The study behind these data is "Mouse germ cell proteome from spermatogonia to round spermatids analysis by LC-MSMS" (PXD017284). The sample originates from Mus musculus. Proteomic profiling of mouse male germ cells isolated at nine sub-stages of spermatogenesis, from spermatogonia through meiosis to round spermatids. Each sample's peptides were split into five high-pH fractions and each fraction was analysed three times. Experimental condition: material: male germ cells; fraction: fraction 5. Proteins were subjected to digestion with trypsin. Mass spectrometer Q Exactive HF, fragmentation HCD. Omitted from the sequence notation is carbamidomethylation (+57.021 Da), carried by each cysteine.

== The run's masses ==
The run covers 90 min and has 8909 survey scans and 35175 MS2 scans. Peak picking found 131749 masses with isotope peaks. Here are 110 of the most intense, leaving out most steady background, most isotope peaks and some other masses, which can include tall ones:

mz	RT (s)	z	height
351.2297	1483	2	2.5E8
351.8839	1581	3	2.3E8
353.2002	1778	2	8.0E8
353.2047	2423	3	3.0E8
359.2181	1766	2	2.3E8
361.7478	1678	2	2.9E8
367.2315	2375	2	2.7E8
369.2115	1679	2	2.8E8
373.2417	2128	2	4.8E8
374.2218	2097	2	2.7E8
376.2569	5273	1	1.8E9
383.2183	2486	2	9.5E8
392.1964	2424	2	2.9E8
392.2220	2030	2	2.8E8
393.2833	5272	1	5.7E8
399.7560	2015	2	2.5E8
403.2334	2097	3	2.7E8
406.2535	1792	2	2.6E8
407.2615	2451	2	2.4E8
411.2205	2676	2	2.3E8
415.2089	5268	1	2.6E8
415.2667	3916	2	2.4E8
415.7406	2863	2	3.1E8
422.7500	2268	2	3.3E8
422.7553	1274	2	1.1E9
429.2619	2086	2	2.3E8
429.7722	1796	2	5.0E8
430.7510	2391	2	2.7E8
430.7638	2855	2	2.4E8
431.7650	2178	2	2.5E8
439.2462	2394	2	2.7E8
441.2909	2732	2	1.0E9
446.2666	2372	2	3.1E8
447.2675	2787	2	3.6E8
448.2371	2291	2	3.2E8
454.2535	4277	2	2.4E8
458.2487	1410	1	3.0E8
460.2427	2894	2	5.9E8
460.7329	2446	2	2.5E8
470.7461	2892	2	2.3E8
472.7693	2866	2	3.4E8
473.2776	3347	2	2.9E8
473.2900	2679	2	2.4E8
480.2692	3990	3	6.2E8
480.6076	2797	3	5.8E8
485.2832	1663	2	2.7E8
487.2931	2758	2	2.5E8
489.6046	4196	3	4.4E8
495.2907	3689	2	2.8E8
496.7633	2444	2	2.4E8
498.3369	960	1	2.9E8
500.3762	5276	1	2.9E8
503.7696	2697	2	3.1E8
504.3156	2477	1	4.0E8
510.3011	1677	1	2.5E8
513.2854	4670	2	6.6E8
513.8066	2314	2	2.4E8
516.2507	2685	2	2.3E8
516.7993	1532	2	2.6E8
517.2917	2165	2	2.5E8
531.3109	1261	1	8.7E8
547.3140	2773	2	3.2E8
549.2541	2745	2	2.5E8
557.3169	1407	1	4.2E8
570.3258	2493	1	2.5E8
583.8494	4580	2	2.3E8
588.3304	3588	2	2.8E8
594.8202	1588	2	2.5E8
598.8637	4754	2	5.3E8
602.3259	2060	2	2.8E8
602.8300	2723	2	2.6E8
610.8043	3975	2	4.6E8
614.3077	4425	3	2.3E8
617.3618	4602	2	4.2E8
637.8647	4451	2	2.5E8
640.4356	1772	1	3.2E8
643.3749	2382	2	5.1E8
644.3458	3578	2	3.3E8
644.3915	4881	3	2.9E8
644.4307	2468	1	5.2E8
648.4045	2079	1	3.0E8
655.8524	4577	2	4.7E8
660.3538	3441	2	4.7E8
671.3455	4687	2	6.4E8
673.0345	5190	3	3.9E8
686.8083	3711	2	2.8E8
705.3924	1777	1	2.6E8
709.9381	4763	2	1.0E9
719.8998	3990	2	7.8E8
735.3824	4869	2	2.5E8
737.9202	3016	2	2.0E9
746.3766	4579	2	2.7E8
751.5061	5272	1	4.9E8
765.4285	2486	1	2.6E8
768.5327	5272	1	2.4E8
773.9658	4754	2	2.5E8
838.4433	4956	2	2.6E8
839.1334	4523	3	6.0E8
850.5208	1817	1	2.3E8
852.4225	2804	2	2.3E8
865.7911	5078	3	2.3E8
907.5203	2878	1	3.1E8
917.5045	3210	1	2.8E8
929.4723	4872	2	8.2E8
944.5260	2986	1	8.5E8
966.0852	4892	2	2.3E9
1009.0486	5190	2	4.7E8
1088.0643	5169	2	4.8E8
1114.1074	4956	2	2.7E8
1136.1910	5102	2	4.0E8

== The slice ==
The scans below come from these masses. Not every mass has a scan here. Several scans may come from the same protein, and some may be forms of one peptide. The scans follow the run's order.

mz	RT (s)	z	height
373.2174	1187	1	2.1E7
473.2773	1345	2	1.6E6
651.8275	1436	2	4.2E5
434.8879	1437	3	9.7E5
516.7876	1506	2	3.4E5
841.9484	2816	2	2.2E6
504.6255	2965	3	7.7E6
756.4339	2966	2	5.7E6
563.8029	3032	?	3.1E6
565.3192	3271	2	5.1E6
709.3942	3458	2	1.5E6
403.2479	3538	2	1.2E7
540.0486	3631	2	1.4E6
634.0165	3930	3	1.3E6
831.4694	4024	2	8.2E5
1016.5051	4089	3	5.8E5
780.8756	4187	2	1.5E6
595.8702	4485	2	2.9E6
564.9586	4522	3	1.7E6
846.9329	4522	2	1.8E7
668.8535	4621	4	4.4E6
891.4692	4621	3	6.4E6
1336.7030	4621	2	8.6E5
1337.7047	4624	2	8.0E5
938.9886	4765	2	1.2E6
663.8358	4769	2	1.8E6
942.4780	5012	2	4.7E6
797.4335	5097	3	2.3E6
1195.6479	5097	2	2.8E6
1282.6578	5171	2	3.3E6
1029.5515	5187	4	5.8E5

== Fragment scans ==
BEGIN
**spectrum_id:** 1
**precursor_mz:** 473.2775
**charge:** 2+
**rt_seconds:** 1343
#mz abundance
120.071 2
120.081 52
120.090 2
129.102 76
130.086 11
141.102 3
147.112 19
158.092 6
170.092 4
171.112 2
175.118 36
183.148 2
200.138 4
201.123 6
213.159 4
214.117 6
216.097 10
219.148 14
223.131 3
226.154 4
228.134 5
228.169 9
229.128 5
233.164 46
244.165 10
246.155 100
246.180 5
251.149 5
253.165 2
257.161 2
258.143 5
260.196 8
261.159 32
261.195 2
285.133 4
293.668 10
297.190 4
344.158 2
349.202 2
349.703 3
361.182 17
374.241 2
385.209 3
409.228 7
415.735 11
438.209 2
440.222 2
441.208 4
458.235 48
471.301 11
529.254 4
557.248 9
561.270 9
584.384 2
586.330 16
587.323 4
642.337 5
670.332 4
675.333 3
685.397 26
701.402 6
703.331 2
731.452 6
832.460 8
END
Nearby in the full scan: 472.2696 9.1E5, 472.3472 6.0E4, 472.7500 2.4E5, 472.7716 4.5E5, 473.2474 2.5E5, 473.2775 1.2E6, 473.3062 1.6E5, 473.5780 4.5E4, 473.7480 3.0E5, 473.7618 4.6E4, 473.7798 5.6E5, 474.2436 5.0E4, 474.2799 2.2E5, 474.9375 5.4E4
Shortlist: {"IFVKPN[+0.9840]AR": 0.99}
Fragment assignments: imm F 120.08, y1-NH3 158.09, y1 175.12, int(KP) 226.15, int(VK) 228.17, y2-NH3 229.13, a2 233.16, y2 246.16, b2 261.16, y5 2+ 293.67, y3-NH3 344.16, y3 361.18, y4-H2O 440.22, y4-NH3 441.21, y4 458.24, y5 586.33, y6 685.40, y7 832.46

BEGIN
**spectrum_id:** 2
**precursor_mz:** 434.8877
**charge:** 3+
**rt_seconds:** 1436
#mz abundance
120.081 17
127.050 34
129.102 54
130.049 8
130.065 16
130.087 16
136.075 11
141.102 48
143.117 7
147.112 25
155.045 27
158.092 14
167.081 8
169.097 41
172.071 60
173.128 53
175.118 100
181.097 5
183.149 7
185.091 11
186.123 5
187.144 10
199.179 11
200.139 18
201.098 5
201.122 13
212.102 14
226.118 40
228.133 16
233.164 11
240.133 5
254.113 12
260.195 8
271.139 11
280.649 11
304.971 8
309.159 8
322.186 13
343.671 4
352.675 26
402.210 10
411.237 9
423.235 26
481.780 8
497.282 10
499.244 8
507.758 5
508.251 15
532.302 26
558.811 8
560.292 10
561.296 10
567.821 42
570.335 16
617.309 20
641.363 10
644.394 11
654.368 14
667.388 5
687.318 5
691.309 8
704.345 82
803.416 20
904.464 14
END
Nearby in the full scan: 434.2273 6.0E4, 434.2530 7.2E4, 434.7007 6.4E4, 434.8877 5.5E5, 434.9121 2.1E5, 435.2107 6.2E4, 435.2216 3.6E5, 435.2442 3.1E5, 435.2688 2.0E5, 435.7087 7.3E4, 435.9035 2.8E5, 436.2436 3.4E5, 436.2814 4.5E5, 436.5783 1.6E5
Shortlist: {"GNVQTVSGHTFR": 0.99}
Fragment assignments: imm F 120.08, b2-NH3 155.05, y1-NH3 158.09, b2 172.07, int(TV-CO) 173.13, y1 175.12, int(VQ-CO) 200.14, int(TV) 201.12, int(VQ) 228.13, b3-NH3 254.11, b3 271.14, y4 2+ 280.65, y5 2+ 309.16, y2 322.19, y6-H2O 2+ 343.67, y6 2+ 352.68, y7 2+ 402.21, y3 423.24, y9-H2O 2+ 507.76, y9-NH3 2+ 508.25, y4 560.29, y5 617.31, y6-NH3 687.32, y6 704.35, y7 803.42, y8 904.46

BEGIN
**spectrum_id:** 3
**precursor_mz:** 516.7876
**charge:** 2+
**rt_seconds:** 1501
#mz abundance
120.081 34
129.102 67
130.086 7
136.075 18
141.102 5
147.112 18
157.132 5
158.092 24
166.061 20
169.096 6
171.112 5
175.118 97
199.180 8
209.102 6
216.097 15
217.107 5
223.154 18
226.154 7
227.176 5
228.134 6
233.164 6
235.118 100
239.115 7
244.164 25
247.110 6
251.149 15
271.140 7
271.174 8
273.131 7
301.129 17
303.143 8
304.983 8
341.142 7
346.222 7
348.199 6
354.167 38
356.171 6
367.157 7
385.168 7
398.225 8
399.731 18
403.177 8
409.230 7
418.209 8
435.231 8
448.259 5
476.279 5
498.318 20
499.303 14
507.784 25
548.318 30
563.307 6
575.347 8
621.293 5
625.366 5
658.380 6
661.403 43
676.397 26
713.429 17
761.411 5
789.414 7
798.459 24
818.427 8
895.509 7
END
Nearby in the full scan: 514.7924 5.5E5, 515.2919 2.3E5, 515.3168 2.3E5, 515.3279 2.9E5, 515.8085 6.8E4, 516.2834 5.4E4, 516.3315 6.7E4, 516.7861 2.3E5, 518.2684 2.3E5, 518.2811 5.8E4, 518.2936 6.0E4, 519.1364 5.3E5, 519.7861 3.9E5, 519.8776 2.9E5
Shortlist: {"HPHILPYR": 0.99}
Fragment assignments: imm Y 136.08, y1-NH3 158.09, y1 175.12, int(IL-CO) 199.18, b2-H2O 217.11, int(HI-CO) 223.15, int(IL) 227.18, b2 235.12, int(HI) 251.15, b6 2+ 348.20, b3-H2O 354.17, y6 2+ 399.73, y3-NH3 418.21, y3 435.23, y7 2+ 448.26, prec-H2O 2+ 507.78, y4 548.32, y5 661.40, y6 798.46, y7 895.51

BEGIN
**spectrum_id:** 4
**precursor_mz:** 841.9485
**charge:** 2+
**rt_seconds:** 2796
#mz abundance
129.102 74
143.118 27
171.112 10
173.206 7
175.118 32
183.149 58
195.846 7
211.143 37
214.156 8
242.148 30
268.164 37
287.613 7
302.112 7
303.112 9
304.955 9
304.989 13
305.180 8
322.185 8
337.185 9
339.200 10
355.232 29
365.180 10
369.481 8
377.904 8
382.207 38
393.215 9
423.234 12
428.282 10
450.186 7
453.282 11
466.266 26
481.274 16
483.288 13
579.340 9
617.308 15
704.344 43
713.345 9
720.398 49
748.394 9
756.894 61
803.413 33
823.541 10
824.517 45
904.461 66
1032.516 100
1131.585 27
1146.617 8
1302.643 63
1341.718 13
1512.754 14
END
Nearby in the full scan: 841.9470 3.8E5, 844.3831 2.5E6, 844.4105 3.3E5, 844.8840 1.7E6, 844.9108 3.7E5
Relative to scan 2, this peptide measures about 380.24 Da heavier. Recurring here: that scan's y1, y2, y3, y5, y6, y7 and y8.
Shortlist: {"AVPLGNVQTVSGHTFR": 0.99}
Fragment assignments: a2 143.12, b2 171.11, y1 175.12, int(PL-CO) 183.15, int(PL) 211.14, b3 268.16, y2 322.19, int(PLGN) 382.21, y3 423.23, int(PLGNV) 481.27, y5 617.31, y6 704.34, y14 2+ 756.89, y7 803.41, y8 904.46, y9 1032.52, y10 1131.59, y12 1302.64

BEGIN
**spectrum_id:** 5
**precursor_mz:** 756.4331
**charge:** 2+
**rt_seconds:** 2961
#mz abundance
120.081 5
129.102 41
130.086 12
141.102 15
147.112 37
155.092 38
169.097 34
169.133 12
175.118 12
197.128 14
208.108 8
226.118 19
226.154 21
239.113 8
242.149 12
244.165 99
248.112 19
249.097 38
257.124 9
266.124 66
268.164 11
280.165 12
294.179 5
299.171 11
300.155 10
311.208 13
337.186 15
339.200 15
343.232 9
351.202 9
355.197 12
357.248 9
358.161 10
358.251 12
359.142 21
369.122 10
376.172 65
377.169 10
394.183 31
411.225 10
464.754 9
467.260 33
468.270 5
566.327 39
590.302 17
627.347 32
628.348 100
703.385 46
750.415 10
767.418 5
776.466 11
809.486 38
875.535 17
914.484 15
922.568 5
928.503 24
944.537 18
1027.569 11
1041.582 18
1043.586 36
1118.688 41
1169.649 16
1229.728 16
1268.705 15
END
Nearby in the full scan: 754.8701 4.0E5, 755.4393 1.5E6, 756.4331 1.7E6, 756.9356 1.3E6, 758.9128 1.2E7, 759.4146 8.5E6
Shortlist: {"HQQPVLPAGLQVPK": 0.99}
Fragment assignments: y1-H2O 129.10, y1-NH3 130.09, int(PA-CO) 141.10, y1 147.11, int(PA) 169.10, int(PV-CO) 169.13, int(PV) 197.13, int(QP) 226.12, y2-H2O 226.15, int(LQ) 242.15, y2 244.17, b2-H2O 248.11, b2-NH3 249.10, int(QQ) 257.12, b2 266.12, int(GLQ) 299.17, int(LPAG) 339.20, y3 343.23, b3-H2O 376.17, b3 394.18, b9 2+ 464.75, int(PAGLQ) 467.26, int(PAGLQV) 566.33, b5 590.30, b6 703.39, y8 809.49, y9 922.57, b9 928.50, b10 1041.58, y11 1118.69, b11 1169.65, y12-NH3 1229.73, b12 1268.71

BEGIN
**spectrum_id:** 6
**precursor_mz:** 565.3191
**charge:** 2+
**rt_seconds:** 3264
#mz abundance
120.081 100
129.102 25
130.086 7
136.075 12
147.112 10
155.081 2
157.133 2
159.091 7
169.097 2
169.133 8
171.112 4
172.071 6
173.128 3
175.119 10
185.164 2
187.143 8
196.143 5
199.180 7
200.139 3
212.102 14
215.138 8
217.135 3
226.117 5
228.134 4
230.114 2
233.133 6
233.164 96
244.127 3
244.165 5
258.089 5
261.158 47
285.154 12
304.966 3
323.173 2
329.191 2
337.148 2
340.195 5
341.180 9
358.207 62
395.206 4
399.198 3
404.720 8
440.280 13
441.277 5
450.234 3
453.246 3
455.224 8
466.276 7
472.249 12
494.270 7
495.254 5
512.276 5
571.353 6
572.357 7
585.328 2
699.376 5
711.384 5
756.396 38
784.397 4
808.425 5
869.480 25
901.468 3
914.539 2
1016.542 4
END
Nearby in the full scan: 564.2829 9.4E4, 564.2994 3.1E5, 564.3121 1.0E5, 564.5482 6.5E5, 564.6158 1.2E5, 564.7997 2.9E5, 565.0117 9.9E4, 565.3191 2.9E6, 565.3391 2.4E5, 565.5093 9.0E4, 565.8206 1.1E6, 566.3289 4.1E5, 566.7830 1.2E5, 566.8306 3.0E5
Shortlist: {"LFIGNLNPNK": 0.99}
Fragment assignments: imm F 120.08, y1-H2O 129.10, y1-NH3 130.09, y1 147.11, int(IG) 171.11, int(GN) 172.07, int(NL-CO) 200.14, int(NP) 212.10, int(NL) 228.13, a2 233.16, y2-NH3 244.13, b2 261.16, int(IGN) 285.15, y3-H2O 340.20, y3-NH3 341.18, y3 358.21, int(GNLN) 399.20, y4-NH3 455.22, y4 472.25, y5 585.33, y6 699.38, y7 756.40, b8 869.48, y9 1016.54

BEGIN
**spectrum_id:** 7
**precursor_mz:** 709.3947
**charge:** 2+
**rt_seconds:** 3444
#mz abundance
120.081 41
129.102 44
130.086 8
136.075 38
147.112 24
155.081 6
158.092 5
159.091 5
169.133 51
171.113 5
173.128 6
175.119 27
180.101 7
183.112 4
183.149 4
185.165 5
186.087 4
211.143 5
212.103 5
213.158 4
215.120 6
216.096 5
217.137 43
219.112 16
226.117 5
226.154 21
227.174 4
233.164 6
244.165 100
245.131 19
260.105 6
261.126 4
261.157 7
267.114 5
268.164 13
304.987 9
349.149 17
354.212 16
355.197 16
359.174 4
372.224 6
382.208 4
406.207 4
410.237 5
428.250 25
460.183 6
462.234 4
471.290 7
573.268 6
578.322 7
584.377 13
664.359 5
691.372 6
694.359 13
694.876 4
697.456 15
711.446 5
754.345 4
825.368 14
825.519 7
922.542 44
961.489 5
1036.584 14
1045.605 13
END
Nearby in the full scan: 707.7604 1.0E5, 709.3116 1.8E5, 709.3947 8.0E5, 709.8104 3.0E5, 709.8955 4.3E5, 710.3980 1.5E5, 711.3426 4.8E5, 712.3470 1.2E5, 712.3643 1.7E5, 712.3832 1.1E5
Shortlist: {"LMQGYQIIVQPK": 0.99}
Fragment assignments: y1-H2O 129.10, y1-NH3 130.09, imm Y 136.08, y1 147.11, a2 217.14, y2-H2O 226.15, y2 244.17, b2 245.13, int(QGY) 349.15, y3-H2O 354.21, y3-NH3 355.20, y3 372.22, int(GYQI) 462.23, y4 471.29, y5 584.38, y6 697.46, y7 825.52, y9 1045.61

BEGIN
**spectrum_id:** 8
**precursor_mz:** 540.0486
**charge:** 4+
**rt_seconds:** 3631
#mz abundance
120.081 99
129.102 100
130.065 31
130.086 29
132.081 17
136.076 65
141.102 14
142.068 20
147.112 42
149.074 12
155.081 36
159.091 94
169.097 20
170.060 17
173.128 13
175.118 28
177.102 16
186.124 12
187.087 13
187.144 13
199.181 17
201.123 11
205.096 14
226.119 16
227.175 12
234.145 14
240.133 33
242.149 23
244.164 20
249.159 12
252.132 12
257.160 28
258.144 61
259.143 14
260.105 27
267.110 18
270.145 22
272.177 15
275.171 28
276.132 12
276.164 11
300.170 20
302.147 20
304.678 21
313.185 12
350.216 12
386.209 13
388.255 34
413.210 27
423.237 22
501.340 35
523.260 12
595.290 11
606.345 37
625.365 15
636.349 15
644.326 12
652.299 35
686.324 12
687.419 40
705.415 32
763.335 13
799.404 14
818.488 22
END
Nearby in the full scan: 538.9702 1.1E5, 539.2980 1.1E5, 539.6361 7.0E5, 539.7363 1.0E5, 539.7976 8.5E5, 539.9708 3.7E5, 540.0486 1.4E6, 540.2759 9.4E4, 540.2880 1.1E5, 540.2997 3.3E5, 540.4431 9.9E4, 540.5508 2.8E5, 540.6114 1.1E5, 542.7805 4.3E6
Shortlist: {"EKKEEPSKPATLMWLIQK with an M+1 precursor": 0.90}
Fragment assignments: y1-H2O 129.10, y1-NH3 130.09, y1 147.11, imm W 159.09, b2-H2O 240.13, int(PAT-H2O) 252.13, y2-H2O 257.16, b2 258.14, int(PAT) 270.15, y2 275.17, int(PSK) 313.19, y3 388.26, y4 501.34, b5 644.33, y5 687.42

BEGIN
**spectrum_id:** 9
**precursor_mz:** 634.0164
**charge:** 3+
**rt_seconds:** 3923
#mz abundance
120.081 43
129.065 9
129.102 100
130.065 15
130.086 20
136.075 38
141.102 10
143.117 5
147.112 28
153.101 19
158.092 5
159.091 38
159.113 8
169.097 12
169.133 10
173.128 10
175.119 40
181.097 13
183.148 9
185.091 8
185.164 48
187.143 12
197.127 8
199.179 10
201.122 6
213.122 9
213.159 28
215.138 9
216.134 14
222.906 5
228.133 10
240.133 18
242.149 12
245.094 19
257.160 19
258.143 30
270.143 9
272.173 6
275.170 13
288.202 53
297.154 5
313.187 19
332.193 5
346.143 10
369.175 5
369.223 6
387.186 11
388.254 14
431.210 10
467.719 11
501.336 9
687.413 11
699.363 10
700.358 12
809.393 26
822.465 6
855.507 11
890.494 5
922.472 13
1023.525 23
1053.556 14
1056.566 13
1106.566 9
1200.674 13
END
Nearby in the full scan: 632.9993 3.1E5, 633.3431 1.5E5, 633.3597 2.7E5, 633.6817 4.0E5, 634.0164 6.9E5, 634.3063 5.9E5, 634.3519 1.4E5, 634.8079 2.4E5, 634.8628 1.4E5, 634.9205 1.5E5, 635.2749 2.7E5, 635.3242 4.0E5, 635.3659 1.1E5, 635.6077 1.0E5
Shortlist: {"KEEPSKPATLMWLIQK with an M+1 precursor": 0.99}
Fragment assignments: y1-H2O 129.10, y1-NH3 130.09, y1 147.11, imm W 159.09, b3-H2O 2+ 185.09, b2-H2O 240.13, y2-H2O 257.16, b2 258.14, int(PAT) 270.14, y2 275.17, int(PSK) 313.19, b3-H2O 369.18, b3 387.19, y3 388.25, int(LMW) 431.21, y4 501.34, y5 687.41, b6 699.36, y10 1200.67

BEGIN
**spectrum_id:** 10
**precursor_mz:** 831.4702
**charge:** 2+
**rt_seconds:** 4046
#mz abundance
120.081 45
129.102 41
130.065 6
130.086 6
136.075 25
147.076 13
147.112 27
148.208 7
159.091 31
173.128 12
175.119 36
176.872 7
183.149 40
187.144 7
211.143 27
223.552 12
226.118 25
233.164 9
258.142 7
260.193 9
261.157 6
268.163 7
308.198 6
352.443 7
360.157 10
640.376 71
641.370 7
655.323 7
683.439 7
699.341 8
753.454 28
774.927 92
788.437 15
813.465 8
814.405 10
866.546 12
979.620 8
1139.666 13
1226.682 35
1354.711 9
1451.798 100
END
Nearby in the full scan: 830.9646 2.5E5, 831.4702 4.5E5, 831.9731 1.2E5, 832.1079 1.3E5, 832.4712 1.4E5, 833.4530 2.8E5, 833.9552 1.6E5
Shortlist: {"LPPQSCLLLPATPVR": 0.99}
Fragment assignments: y1 175.12, a2 183.15, b2 211.14, int(PQ) 226.12, b3 308.20, y6 640.38, y7 753.45, y14 2+ 774.93, y8 866.55, y9 979.62, y10 1139.67, y11 1226.68, y13 1451.80

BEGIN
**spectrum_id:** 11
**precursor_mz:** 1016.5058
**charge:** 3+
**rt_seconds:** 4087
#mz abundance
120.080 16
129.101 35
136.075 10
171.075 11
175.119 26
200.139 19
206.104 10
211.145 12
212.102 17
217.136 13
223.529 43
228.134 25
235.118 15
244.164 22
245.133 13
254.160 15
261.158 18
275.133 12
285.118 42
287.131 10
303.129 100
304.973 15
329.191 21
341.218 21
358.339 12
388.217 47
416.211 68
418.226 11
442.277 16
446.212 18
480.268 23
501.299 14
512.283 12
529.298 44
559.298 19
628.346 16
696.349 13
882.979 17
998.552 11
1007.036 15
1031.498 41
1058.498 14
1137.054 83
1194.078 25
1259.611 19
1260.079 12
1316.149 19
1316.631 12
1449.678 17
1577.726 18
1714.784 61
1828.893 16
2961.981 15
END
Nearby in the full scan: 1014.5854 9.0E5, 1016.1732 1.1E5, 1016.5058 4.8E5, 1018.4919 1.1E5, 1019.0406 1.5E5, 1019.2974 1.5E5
Shortlist: {"STNILMIPNPHLHQYEVSSSLGYTSTR with an M+2 precursor": 0.85, "STNILMIPN[+0.9840]PHLHQYEVSSSLGYTSTR with an M+1 precursor": 0.05}
Fragment assignments under the best match: imm Y 136.08, b2-H2O 171.08, y1 175.12, int(NI-CO) 200.14, int(IP) 211.15, int(PN) 212.10, int(LM-CO) 217.14, int(NI) 228.13, int(PH) 235.12, int(LM) 245.13, a3 275.13, b3-H2O 285.12, b3 303.13, int(NIL) 341.22, a4 388.22, b4 416.21, int(PNPH) 446.21, a5 501.30, b5 529.30, int(PNPHL) 559.30, int(PNPHLH) 696.35, y18 2+ 1031.50, y10 1058.50, y20 2+ 1137.05, y13 1449.68, y14 1577.73, y15 1714.78

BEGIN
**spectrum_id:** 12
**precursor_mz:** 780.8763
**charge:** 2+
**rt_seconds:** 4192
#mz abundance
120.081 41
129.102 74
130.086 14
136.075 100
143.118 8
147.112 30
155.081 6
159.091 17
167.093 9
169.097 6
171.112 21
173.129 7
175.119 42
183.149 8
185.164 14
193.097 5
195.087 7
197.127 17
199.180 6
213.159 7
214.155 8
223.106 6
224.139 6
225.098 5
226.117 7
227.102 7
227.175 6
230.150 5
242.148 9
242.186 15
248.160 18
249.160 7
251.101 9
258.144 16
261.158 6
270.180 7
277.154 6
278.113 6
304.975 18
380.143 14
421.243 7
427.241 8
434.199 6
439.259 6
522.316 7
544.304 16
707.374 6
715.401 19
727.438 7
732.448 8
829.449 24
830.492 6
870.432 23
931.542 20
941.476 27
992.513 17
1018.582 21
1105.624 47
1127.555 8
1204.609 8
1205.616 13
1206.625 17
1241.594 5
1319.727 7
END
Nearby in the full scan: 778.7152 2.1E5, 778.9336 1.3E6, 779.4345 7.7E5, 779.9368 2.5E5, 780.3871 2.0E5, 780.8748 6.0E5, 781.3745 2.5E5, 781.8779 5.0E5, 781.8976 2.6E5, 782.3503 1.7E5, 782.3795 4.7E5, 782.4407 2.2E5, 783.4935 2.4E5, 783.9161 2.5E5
Shortlist: {"VGYNWAYNTMLTK": 0.99}
Fragment assignments: a2 129.10, y1-NH3 130.09, imm Y 136.08, y1 147.11, imm W 159.09, y2-H2O 230.15, y2 248.16, b4 434.20, y6 707.37, y7 870.43, y8 941.48, y9 1127.56, y10 1241.59

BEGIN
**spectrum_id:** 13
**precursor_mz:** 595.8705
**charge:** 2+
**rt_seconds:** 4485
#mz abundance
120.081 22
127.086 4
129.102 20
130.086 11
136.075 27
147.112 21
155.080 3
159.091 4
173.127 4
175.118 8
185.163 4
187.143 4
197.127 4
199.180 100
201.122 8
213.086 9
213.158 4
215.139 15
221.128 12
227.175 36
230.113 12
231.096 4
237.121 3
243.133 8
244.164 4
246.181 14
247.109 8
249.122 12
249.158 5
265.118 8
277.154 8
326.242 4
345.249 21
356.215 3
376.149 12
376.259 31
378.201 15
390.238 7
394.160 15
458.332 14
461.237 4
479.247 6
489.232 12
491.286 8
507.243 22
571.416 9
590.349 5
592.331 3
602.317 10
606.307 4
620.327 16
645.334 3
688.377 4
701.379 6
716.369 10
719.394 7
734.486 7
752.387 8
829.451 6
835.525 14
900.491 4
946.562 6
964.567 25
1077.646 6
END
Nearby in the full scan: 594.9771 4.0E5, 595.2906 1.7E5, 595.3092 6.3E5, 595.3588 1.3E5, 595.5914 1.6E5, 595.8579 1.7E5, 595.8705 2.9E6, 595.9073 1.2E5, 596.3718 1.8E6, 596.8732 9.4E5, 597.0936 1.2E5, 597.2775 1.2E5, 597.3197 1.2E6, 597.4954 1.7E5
Shortlist: {"LLETYLIVVK": 0.99}
Fragment assignments: y1-H2O 129.10, y1-NH3 130.09, imm Y 136.08, y1 147.11, int(IV-CO) 185.16, a2 199.18, int(ET-H2O) 213.09, int(IV) 213.16, int(LE-CO) 215.14, b2 227.18, int(ET) 231.10, int(TY-CO) 237.12, int(LE) 243.13, y2 246.18, int(TY-H2O) 247.11, int(YL-CO) 249.16, int(TY) 265.12, int(YL) 277.15, int(LIV) 326.24, y3 345.25, b3 356.22, int(ETY-H2O) 376.15, int(TYL) 378.20, int(YLI) 390.24, int(ETY) 394.16, y4 458.33, int(TYLI) 491.29, int(LETY) 507.24, y5 571.42, a5 592.33, b5-H2O 602.32, b5 620.33, y6 734.49, y7 835.53, y8-H2O 946.56, y8 964.57, y9 1077.65

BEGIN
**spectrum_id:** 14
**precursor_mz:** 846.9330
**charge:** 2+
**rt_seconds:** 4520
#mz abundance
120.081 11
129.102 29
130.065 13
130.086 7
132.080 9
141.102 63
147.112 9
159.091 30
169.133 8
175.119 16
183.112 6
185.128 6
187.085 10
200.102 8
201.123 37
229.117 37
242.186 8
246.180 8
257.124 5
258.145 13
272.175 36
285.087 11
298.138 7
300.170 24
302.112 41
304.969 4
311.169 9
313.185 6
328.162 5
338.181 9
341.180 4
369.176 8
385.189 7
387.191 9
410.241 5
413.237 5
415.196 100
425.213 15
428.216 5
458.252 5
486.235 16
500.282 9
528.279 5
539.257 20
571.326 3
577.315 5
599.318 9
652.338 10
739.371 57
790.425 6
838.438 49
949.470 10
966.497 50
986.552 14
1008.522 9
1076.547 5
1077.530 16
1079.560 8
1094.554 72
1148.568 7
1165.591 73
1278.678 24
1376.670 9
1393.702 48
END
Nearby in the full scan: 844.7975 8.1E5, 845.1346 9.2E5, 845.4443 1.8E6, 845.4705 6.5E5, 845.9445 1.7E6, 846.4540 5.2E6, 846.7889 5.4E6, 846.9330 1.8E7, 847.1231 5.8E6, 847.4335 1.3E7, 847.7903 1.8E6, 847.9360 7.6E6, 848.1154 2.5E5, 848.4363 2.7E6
Shortlist: {"IWDLAQQVSLNSYR": 0.99}
Fragment assignments: imm W 159.09, y1 175.12, int(SL-H2O) 183.11, int(LA) 185.13, int(AQ) 200.10, int(SL) 201.12, int(DL) 229.12, int(QQ) 257.12, a2 272.18, b2 300.17, int(WD) 302.11, int(LAQ) 313.19, int(AQQ) 328.16, y2 338.18, b3 415.20, y3 425.21, int(WDLA) 486.24, a4 500.28, b4 528.28, y4 539.26, a5 571.33, b5 599.32, y5 652.34, y6 739.37, y7 838.44, y8-NH3 949.47, y8 966.50, y9-H2O 1076.55, y9-NH3 1077.53, y9 1094.55, y10-NH3 1148.57, y10 1165.59, y11 1278.68, y12-NH3 1376.67, y12 1393.70

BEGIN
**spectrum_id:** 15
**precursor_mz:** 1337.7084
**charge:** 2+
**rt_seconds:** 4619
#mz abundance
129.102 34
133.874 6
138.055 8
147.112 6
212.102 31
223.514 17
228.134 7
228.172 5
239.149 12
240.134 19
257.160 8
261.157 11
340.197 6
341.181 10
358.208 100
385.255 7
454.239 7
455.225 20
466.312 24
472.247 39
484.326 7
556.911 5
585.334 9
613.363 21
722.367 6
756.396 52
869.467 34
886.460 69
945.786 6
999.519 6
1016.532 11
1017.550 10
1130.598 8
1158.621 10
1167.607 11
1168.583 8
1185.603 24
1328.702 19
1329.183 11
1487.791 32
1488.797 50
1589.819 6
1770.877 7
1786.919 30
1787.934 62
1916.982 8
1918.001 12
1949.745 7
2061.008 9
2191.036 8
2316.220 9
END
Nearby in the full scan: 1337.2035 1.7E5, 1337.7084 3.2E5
Shortlist: {"KQKVEGSEPTTPFN[+0.9840]LFIGNLNPNK with an M+1 precursor": 0.55, "KQKVEGSEPTTPFNLFIGNLNPNK with an M+2 precursor": 0.35}
Fragment assignments under the best match: y1-H2O 129.10, y1 147.11, int(NP) 212.10, int(NL) 228.13, int(KV) 228.17, b2-H2O 239.15, b2-NH3 240.13, b2 257.16, y2 261.16, y3-H2O 340.20, y3-NH3 341.18, y3 358.21, b3 385.26, y4-H2O 454.24, y4-NH3 455.23, b4-H2O 466.31, y4 472.25, b4 484.33, y5 585.33, b5 613.36, y7 756.40, y8 869.47, b8 886.46, y9-NH3 999.52, y9 1016.53, b11-H2O 1167.61, b11-NH3 1168.58, b11 1185.60, prec-NH3 2+ 1328.70, y13 1488.80, y14 1589.82, y16-NH3 1770.88, b16-H2O 1786.92, y16 1787.93, y17 1916.98, b17 1918.00, y19 2061.01, b21 2316.22

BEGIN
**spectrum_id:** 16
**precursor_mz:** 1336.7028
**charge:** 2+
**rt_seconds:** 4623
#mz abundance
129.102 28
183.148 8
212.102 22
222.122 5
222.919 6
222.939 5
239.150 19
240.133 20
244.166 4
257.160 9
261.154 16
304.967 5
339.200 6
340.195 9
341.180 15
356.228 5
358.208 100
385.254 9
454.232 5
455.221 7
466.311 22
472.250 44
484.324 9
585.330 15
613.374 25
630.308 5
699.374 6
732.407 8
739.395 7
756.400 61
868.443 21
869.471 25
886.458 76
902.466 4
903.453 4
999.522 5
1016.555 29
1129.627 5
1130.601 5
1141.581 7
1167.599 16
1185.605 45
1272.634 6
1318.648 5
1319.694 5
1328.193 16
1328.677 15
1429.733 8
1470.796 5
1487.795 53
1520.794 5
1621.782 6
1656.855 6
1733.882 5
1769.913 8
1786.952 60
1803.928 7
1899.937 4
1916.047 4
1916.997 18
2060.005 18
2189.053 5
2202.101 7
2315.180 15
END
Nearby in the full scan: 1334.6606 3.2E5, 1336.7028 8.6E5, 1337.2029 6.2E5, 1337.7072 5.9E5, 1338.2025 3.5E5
Compared with scan 6, the neutral mass is about 1542.77 Da heavier. The peaks in common include scan 6's y3, y4, y5, y6, y7 and y9. Moved by the same mass: scan 6's b2 to 1803.93 (b16 here).
Shortlist: {"KQKVEGSEPTTPFNLFIGNLNPNK": 0.99}
Fragment assignments: y1-H2O 129.10, int(NP) 212.10, b2-H2O 239.15, b2-NH3 240.13, b2 257.16, y2 261.15, y3-H2O 340.20, y3-NH3 341.18, int(QKV) 356.23, y3 358.21, b3 385.25, y4-NH3 455.22, b4-H2O 466.31, y4 472.25, b4 484.32, y5 585.33, b5 613.37, y6 699.37, int(PFNLFI) 732.41, b7-H2O 739.40, y7 756.40, b8-H2O 868.44, y8 869.47, b8 886.46, b16 2+ 902.47, y9-NH3 999.52, y9 1016.56, y10 1129.63, b11-H2O 1167.60, b11 1185.61, y23 2+ 1272.63, prec-NH3 2+ 1328.19, b13 1429.73, y13-NH3 1470.80, y13 1487.80, b15 1656.86, y16-NH3 1769.91, y16 1786.95, b16 1803.93, b17 1917.00, y19 2060.01, y20 2189.05, b21 2315.18

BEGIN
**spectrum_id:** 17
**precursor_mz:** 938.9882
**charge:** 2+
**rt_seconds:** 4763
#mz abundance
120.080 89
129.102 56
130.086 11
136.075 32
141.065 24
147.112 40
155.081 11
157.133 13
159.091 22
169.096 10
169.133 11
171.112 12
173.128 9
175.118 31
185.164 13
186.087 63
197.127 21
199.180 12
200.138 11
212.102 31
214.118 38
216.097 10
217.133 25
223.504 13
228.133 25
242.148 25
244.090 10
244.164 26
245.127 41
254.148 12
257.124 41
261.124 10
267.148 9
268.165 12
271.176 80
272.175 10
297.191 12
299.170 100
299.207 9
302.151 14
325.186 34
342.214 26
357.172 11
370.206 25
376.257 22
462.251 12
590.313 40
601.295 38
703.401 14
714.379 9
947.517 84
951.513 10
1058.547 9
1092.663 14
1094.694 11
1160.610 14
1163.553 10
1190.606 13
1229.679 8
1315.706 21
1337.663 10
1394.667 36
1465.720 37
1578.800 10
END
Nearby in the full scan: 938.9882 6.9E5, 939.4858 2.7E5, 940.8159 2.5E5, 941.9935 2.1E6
Shortlist: {"GGAIIAGFNEPFIQDISK": 0.99}
Fragment assignments: imm F 120.08, y1-H2O 129.10, y1-NH3 130.09, y1 147.11, b3 186.09, int(GAI) 242.15, a4 271.18, b4 299.17, y4 462.25, y5 590.31, int(PFIQD) 601.30, y6 703.40, int(PFIQDI) 714.38, y8 947.52, y9-H2O 1058.55, y10 1190.61, y11 1337.66, y13 1465.72, y14 1578.80

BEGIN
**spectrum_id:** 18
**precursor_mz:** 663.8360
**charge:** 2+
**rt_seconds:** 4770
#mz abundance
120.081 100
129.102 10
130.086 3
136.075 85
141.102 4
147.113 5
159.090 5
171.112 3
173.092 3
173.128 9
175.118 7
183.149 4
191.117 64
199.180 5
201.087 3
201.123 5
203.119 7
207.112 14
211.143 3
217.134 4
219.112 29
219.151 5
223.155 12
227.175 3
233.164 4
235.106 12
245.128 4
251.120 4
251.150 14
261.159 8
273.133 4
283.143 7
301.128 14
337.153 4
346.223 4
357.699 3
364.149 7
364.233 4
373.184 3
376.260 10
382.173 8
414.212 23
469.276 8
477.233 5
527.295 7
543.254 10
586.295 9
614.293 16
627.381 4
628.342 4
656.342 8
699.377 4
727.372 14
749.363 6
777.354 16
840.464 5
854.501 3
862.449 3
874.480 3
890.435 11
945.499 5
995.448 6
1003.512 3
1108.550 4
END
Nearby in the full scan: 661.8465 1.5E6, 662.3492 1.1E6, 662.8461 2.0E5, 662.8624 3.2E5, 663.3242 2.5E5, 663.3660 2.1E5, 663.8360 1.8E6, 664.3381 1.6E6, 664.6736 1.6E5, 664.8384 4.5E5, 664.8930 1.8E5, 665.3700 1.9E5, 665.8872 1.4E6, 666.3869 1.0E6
Shortlist: {"AFYAELYHIIS": 0.60}
Fragment assignments: imm F 120.08, imm Y 136.08, int(AE-CO) 173.09, a2 191.12, int(II-CO) 199.18, int(AE) 201.09, y2-H2O 201.12, int(YA-CO) 207.11, b2 219.11, int(HI-CO) 223.16, int(II) 227.18, int(YA) 235.11, int(HI) 251.15, int(YH-CO) 273.13, int(YH) 301.13, int(YAE) 364.15, int(HII) 364.23, b3 382.17, int(LYH) 414.21, y4 469.28, int(YAEL) 477.23, int(LYHI) 527.30, int(ELYH) 543.25, y7 874.48, y8 945.50, b8 995.45, b9 1108.55

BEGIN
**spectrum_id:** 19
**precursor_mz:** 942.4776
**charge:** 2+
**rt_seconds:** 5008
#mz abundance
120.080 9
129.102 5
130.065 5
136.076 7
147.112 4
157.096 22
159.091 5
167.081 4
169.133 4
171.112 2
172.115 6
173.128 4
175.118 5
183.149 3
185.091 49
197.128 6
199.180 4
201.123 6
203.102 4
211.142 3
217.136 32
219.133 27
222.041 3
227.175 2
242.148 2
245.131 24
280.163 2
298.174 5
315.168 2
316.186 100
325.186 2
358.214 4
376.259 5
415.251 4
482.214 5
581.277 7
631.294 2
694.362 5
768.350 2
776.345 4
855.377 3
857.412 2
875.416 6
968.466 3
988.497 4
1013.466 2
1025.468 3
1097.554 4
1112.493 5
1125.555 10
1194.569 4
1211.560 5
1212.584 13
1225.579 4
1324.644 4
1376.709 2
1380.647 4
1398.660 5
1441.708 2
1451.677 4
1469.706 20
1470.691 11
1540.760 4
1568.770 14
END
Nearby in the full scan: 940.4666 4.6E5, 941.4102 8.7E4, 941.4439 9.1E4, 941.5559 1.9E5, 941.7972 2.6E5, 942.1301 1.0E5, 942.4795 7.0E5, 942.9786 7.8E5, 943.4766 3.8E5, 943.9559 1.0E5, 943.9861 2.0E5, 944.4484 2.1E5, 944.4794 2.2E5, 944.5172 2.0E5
Shortlist: {"MLISSEDVLHSWAVPSL": 0.99}
Fragment assignments: int(PS-CO) 157.10, imm W 159.09, int(PS-H2O) 167.08, int(VP-CO) 169.13, int(AV) 171.11, int(PS) 185.09, int(VP) 197.13, int(LI-CO) 199.18, y2-H2O 201.12, a2 217.14, y2 219.13, int(LI) 227.18, b2 245.13, y3-H2O 298.17, y3 316.19, b3 358.21, y4 415.25, int(HSWA) 482.21, b7 776.35, b8 875.42, b9 988.50, a10 1097.55, b10 1125.56, b11-H2O 1194.57, b11 1212.58, b12-H2O 1380.65, b12 1398.66, a13 1441.71, b13 1469.71, b14 1568.77

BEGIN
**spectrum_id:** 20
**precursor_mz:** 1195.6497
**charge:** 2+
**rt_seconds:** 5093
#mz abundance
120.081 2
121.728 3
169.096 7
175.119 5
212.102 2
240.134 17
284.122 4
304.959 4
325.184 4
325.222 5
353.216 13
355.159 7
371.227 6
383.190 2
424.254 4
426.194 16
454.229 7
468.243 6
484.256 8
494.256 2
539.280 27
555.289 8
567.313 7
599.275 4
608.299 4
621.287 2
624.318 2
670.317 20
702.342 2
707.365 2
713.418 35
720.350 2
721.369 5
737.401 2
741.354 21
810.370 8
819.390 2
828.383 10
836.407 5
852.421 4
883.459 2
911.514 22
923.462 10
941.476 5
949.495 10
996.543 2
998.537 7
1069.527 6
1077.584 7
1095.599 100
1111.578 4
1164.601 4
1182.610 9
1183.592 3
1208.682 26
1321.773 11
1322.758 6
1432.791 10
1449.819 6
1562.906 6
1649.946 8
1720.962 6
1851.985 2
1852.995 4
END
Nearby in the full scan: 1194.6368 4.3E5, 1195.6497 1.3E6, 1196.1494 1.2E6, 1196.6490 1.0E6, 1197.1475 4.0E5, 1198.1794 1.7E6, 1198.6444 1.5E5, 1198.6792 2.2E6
Shortlist: {"ADPAALMASLQLLPSPTPNLEIK": 0.99}
Fragment assignments: int(PA) 169.10, int(PN) 212.10, int(PAA) 240.13, b3 284.12, int(PNL) 325.18, int(PAAL) 353.22, b4 355.16, y3-H2O 371.23, int(PSPT) 383.19, b5 426.19, int(PNLE) 454.23, int(PAALM) 484.26, b6 539.28, int(PAALMA) 555.29, int(PNLEI) 567.31, b7 670.32, y6 713.42, b8 741.35, b9-H2O 810.37, b9 828.38, y8 911.51, b10-H2O 923.46, b10 941.48, y9 998.54, b11 1069.53, y10-H2O 1077.58, y10 1095.60, b12-H2O 1164.60, b12 1182.61, y11 1208.68, y12 1321.77, y13-NH3 1432.79, y13 1449.82, y14 1562.91, y15 1649.95, y16 1720.96

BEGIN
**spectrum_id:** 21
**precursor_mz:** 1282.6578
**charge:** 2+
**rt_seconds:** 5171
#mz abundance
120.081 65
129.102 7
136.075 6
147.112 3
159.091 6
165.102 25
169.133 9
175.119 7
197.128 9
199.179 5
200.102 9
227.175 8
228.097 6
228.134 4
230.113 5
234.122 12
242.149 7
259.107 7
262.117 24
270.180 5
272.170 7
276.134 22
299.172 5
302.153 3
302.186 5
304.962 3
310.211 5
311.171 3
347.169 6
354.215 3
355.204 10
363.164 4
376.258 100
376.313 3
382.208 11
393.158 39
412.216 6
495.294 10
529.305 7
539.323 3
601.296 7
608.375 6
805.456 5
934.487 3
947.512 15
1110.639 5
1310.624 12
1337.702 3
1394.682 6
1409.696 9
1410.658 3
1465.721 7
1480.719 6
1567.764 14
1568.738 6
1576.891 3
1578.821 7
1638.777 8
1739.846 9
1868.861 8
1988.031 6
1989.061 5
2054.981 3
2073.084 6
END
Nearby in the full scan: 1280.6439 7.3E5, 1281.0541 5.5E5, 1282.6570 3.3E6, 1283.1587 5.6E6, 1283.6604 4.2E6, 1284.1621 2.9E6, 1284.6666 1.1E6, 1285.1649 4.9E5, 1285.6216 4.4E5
Relative to scan 17, the neutral mass is about 687.34 Da heavier. The peaks in common include that scan's y1, y8, y13 and y14.
Shortlist: {"NFMVPVGGAIIAGFNEPFIQDISK": 0.90}
Fragment assignments: imm F 120.08, y1-H2O 129.10, y1 147.11, a2 234.12, int(GAI) 242.15, b2 262.12, int(AGF) 276.13, int(GGAI) 299.17, int(PVGG) 311.17, int(PVGGA) 382.21, b3 393.16, int(PFIQD) 601.30, y8 947.51, y12 1394.68, y13 1465.72, y14 1578.82, y20 2073.08

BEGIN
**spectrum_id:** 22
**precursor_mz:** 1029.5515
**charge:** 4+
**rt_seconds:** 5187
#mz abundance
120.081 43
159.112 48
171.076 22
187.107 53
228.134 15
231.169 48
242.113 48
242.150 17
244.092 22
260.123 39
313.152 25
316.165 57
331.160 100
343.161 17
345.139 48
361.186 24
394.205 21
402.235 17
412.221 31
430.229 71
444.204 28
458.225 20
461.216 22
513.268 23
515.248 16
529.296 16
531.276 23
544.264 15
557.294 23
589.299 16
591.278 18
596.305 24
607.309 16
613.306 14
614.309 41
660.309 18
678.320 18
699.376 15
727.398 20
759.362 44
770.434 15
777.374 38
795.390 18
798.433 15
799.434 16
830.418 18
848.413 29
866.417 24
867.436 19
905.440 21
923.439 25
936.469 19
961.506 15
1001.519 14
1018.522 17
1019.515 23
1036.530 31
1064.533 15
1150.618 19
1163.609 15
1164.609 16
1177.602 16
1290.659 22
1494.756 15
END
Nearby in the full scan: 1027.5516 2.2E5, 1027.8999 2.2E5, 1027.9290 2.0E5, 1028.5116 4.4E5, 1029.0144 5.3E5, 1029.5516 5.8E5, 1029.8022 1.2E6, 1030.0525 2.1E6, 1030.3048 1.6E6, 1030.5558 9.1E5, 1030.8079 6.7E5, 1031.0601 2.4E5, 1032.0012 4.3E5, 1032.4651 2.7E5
Shortlist: unidentified

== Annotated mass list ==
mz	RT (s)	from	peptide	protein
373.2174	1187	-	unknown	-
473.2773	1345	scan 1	IFVKPN[+0.9840]AR	Exosc10
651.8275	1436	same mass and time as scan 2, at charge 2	GNVQTVSGHTFR	Sepsecs
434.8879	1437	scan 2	GNVQTVSGHTFR	Sepsecs
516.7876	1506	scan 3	HPHILPYR	Utp20
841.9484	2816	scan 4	AVPLGNVQTVSGHTFR	Sepsecs
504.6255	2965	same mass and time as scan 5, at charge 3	HQQPVLPAGLQVPK	Exosc10
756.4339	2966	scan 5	HQQPVLPAGLQVPK	Exosc10
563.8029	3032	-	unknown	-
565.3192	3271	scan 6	LFIGNLNPNK	Ncl
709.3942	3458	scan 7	LMQGYQIIVQPK	Depdc5
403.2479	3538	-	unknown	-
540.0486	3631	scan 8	EKKEEPSKPATLMWLIQK with an M+1 precursor	Utp20
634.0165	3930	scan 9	KEEPSKPATLMWLIQK with an M+1 precursor	Utp20
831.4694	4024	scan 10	LPPQSCLLLPATPVR	Utp20
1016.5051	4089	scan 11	STNILMIPNPHLHQYEVSSSLGYTSTR with an M+2 precursor	Depdc5
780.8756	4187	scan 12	VGYNWAYNTMLTK	Depdc5
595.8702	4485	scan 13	LLETYLIVVK	Utp20
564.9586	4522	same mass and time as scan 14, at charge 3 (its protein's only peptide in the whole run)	IWDLAQQVSLNSYR	Wdr77 (rests on one peptide)
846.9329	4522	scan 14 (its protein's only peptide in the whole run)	IWDLAQQVSLNSYR	Wdr77 (rests on one peptide)
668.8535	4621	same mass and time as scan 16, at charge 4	KQKVEGSEPTTPFNLFIGNLNPNK	Ncl
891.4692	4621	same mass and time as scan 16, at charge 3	KQKVEGSEPTTPFNLFIGNLNPNK	Ncl
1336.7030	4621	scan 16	KQKVEGSEPTTPFNLFIGNLNPNK	Ncl
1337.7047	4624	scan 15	KQKVEGSEPTTPFN[+0.9840]LFIGNLNPNK with an M+1 precursor (uncertain)	Ncl
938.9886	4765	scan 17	GGAIIAGFNEPFIQDISK	Sepsecs
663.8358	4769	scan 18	AFYAELYHIIS (uncertain)	Psme2, if the peptide is right
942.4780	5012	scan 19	MLISSEDVLHSWAVPSL	Mtco2
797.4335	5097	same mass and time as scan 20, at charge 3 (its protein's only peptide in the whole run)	ADPAALMASLQLLPSPTPNLEIK	Aldh1a2 (rests on one peptide)
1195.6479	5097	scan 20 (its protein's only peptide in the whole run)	ADPAALMASLQLLPSPTPNLEIK	Aldh1a2 (rests on one peptide)
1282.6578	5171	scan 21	NFMVPVGGAIIAGFNEPFIQDISK	Sepsecs
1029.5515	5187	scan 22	unknown	-

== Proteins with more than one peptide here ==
- Scans 1 and 5: 2 peptides of Exosome complex component 10 (Exosc10, P56960). These scans cover residues 137-150 and 202-209 of its 887 residues.
- Scans 2, 4, 17 and 21: 4 peptides of O-phosphoseryl-tRNA(Sec) selenium transferase (Sepsecs, Q6P6M7). These scans cover residues 285-308 and 405-420 of its 504 residues.
- Scans 3, 8, 9, 10 and 13: 5 peptides of Small subunit processome component 20 homolog (Utp20, Q5XG71). These scans cover residues 322-331, 966-973, 2053-2067 and 2611-2628 of its 2788 residues.
- Scans 6, 15 and 16: 2 peptides of Nucleolin (Ncl, P09405). These scans cover residues 297-320 of its 707 residues.
- Scans 7, 11 and 12: 3 peptides of GATOR1 complex protein DEPDC5 (Depdc5, P61460). These scans cover residues 529-555, 797-808 and 1532-1544 of its 1591 residues.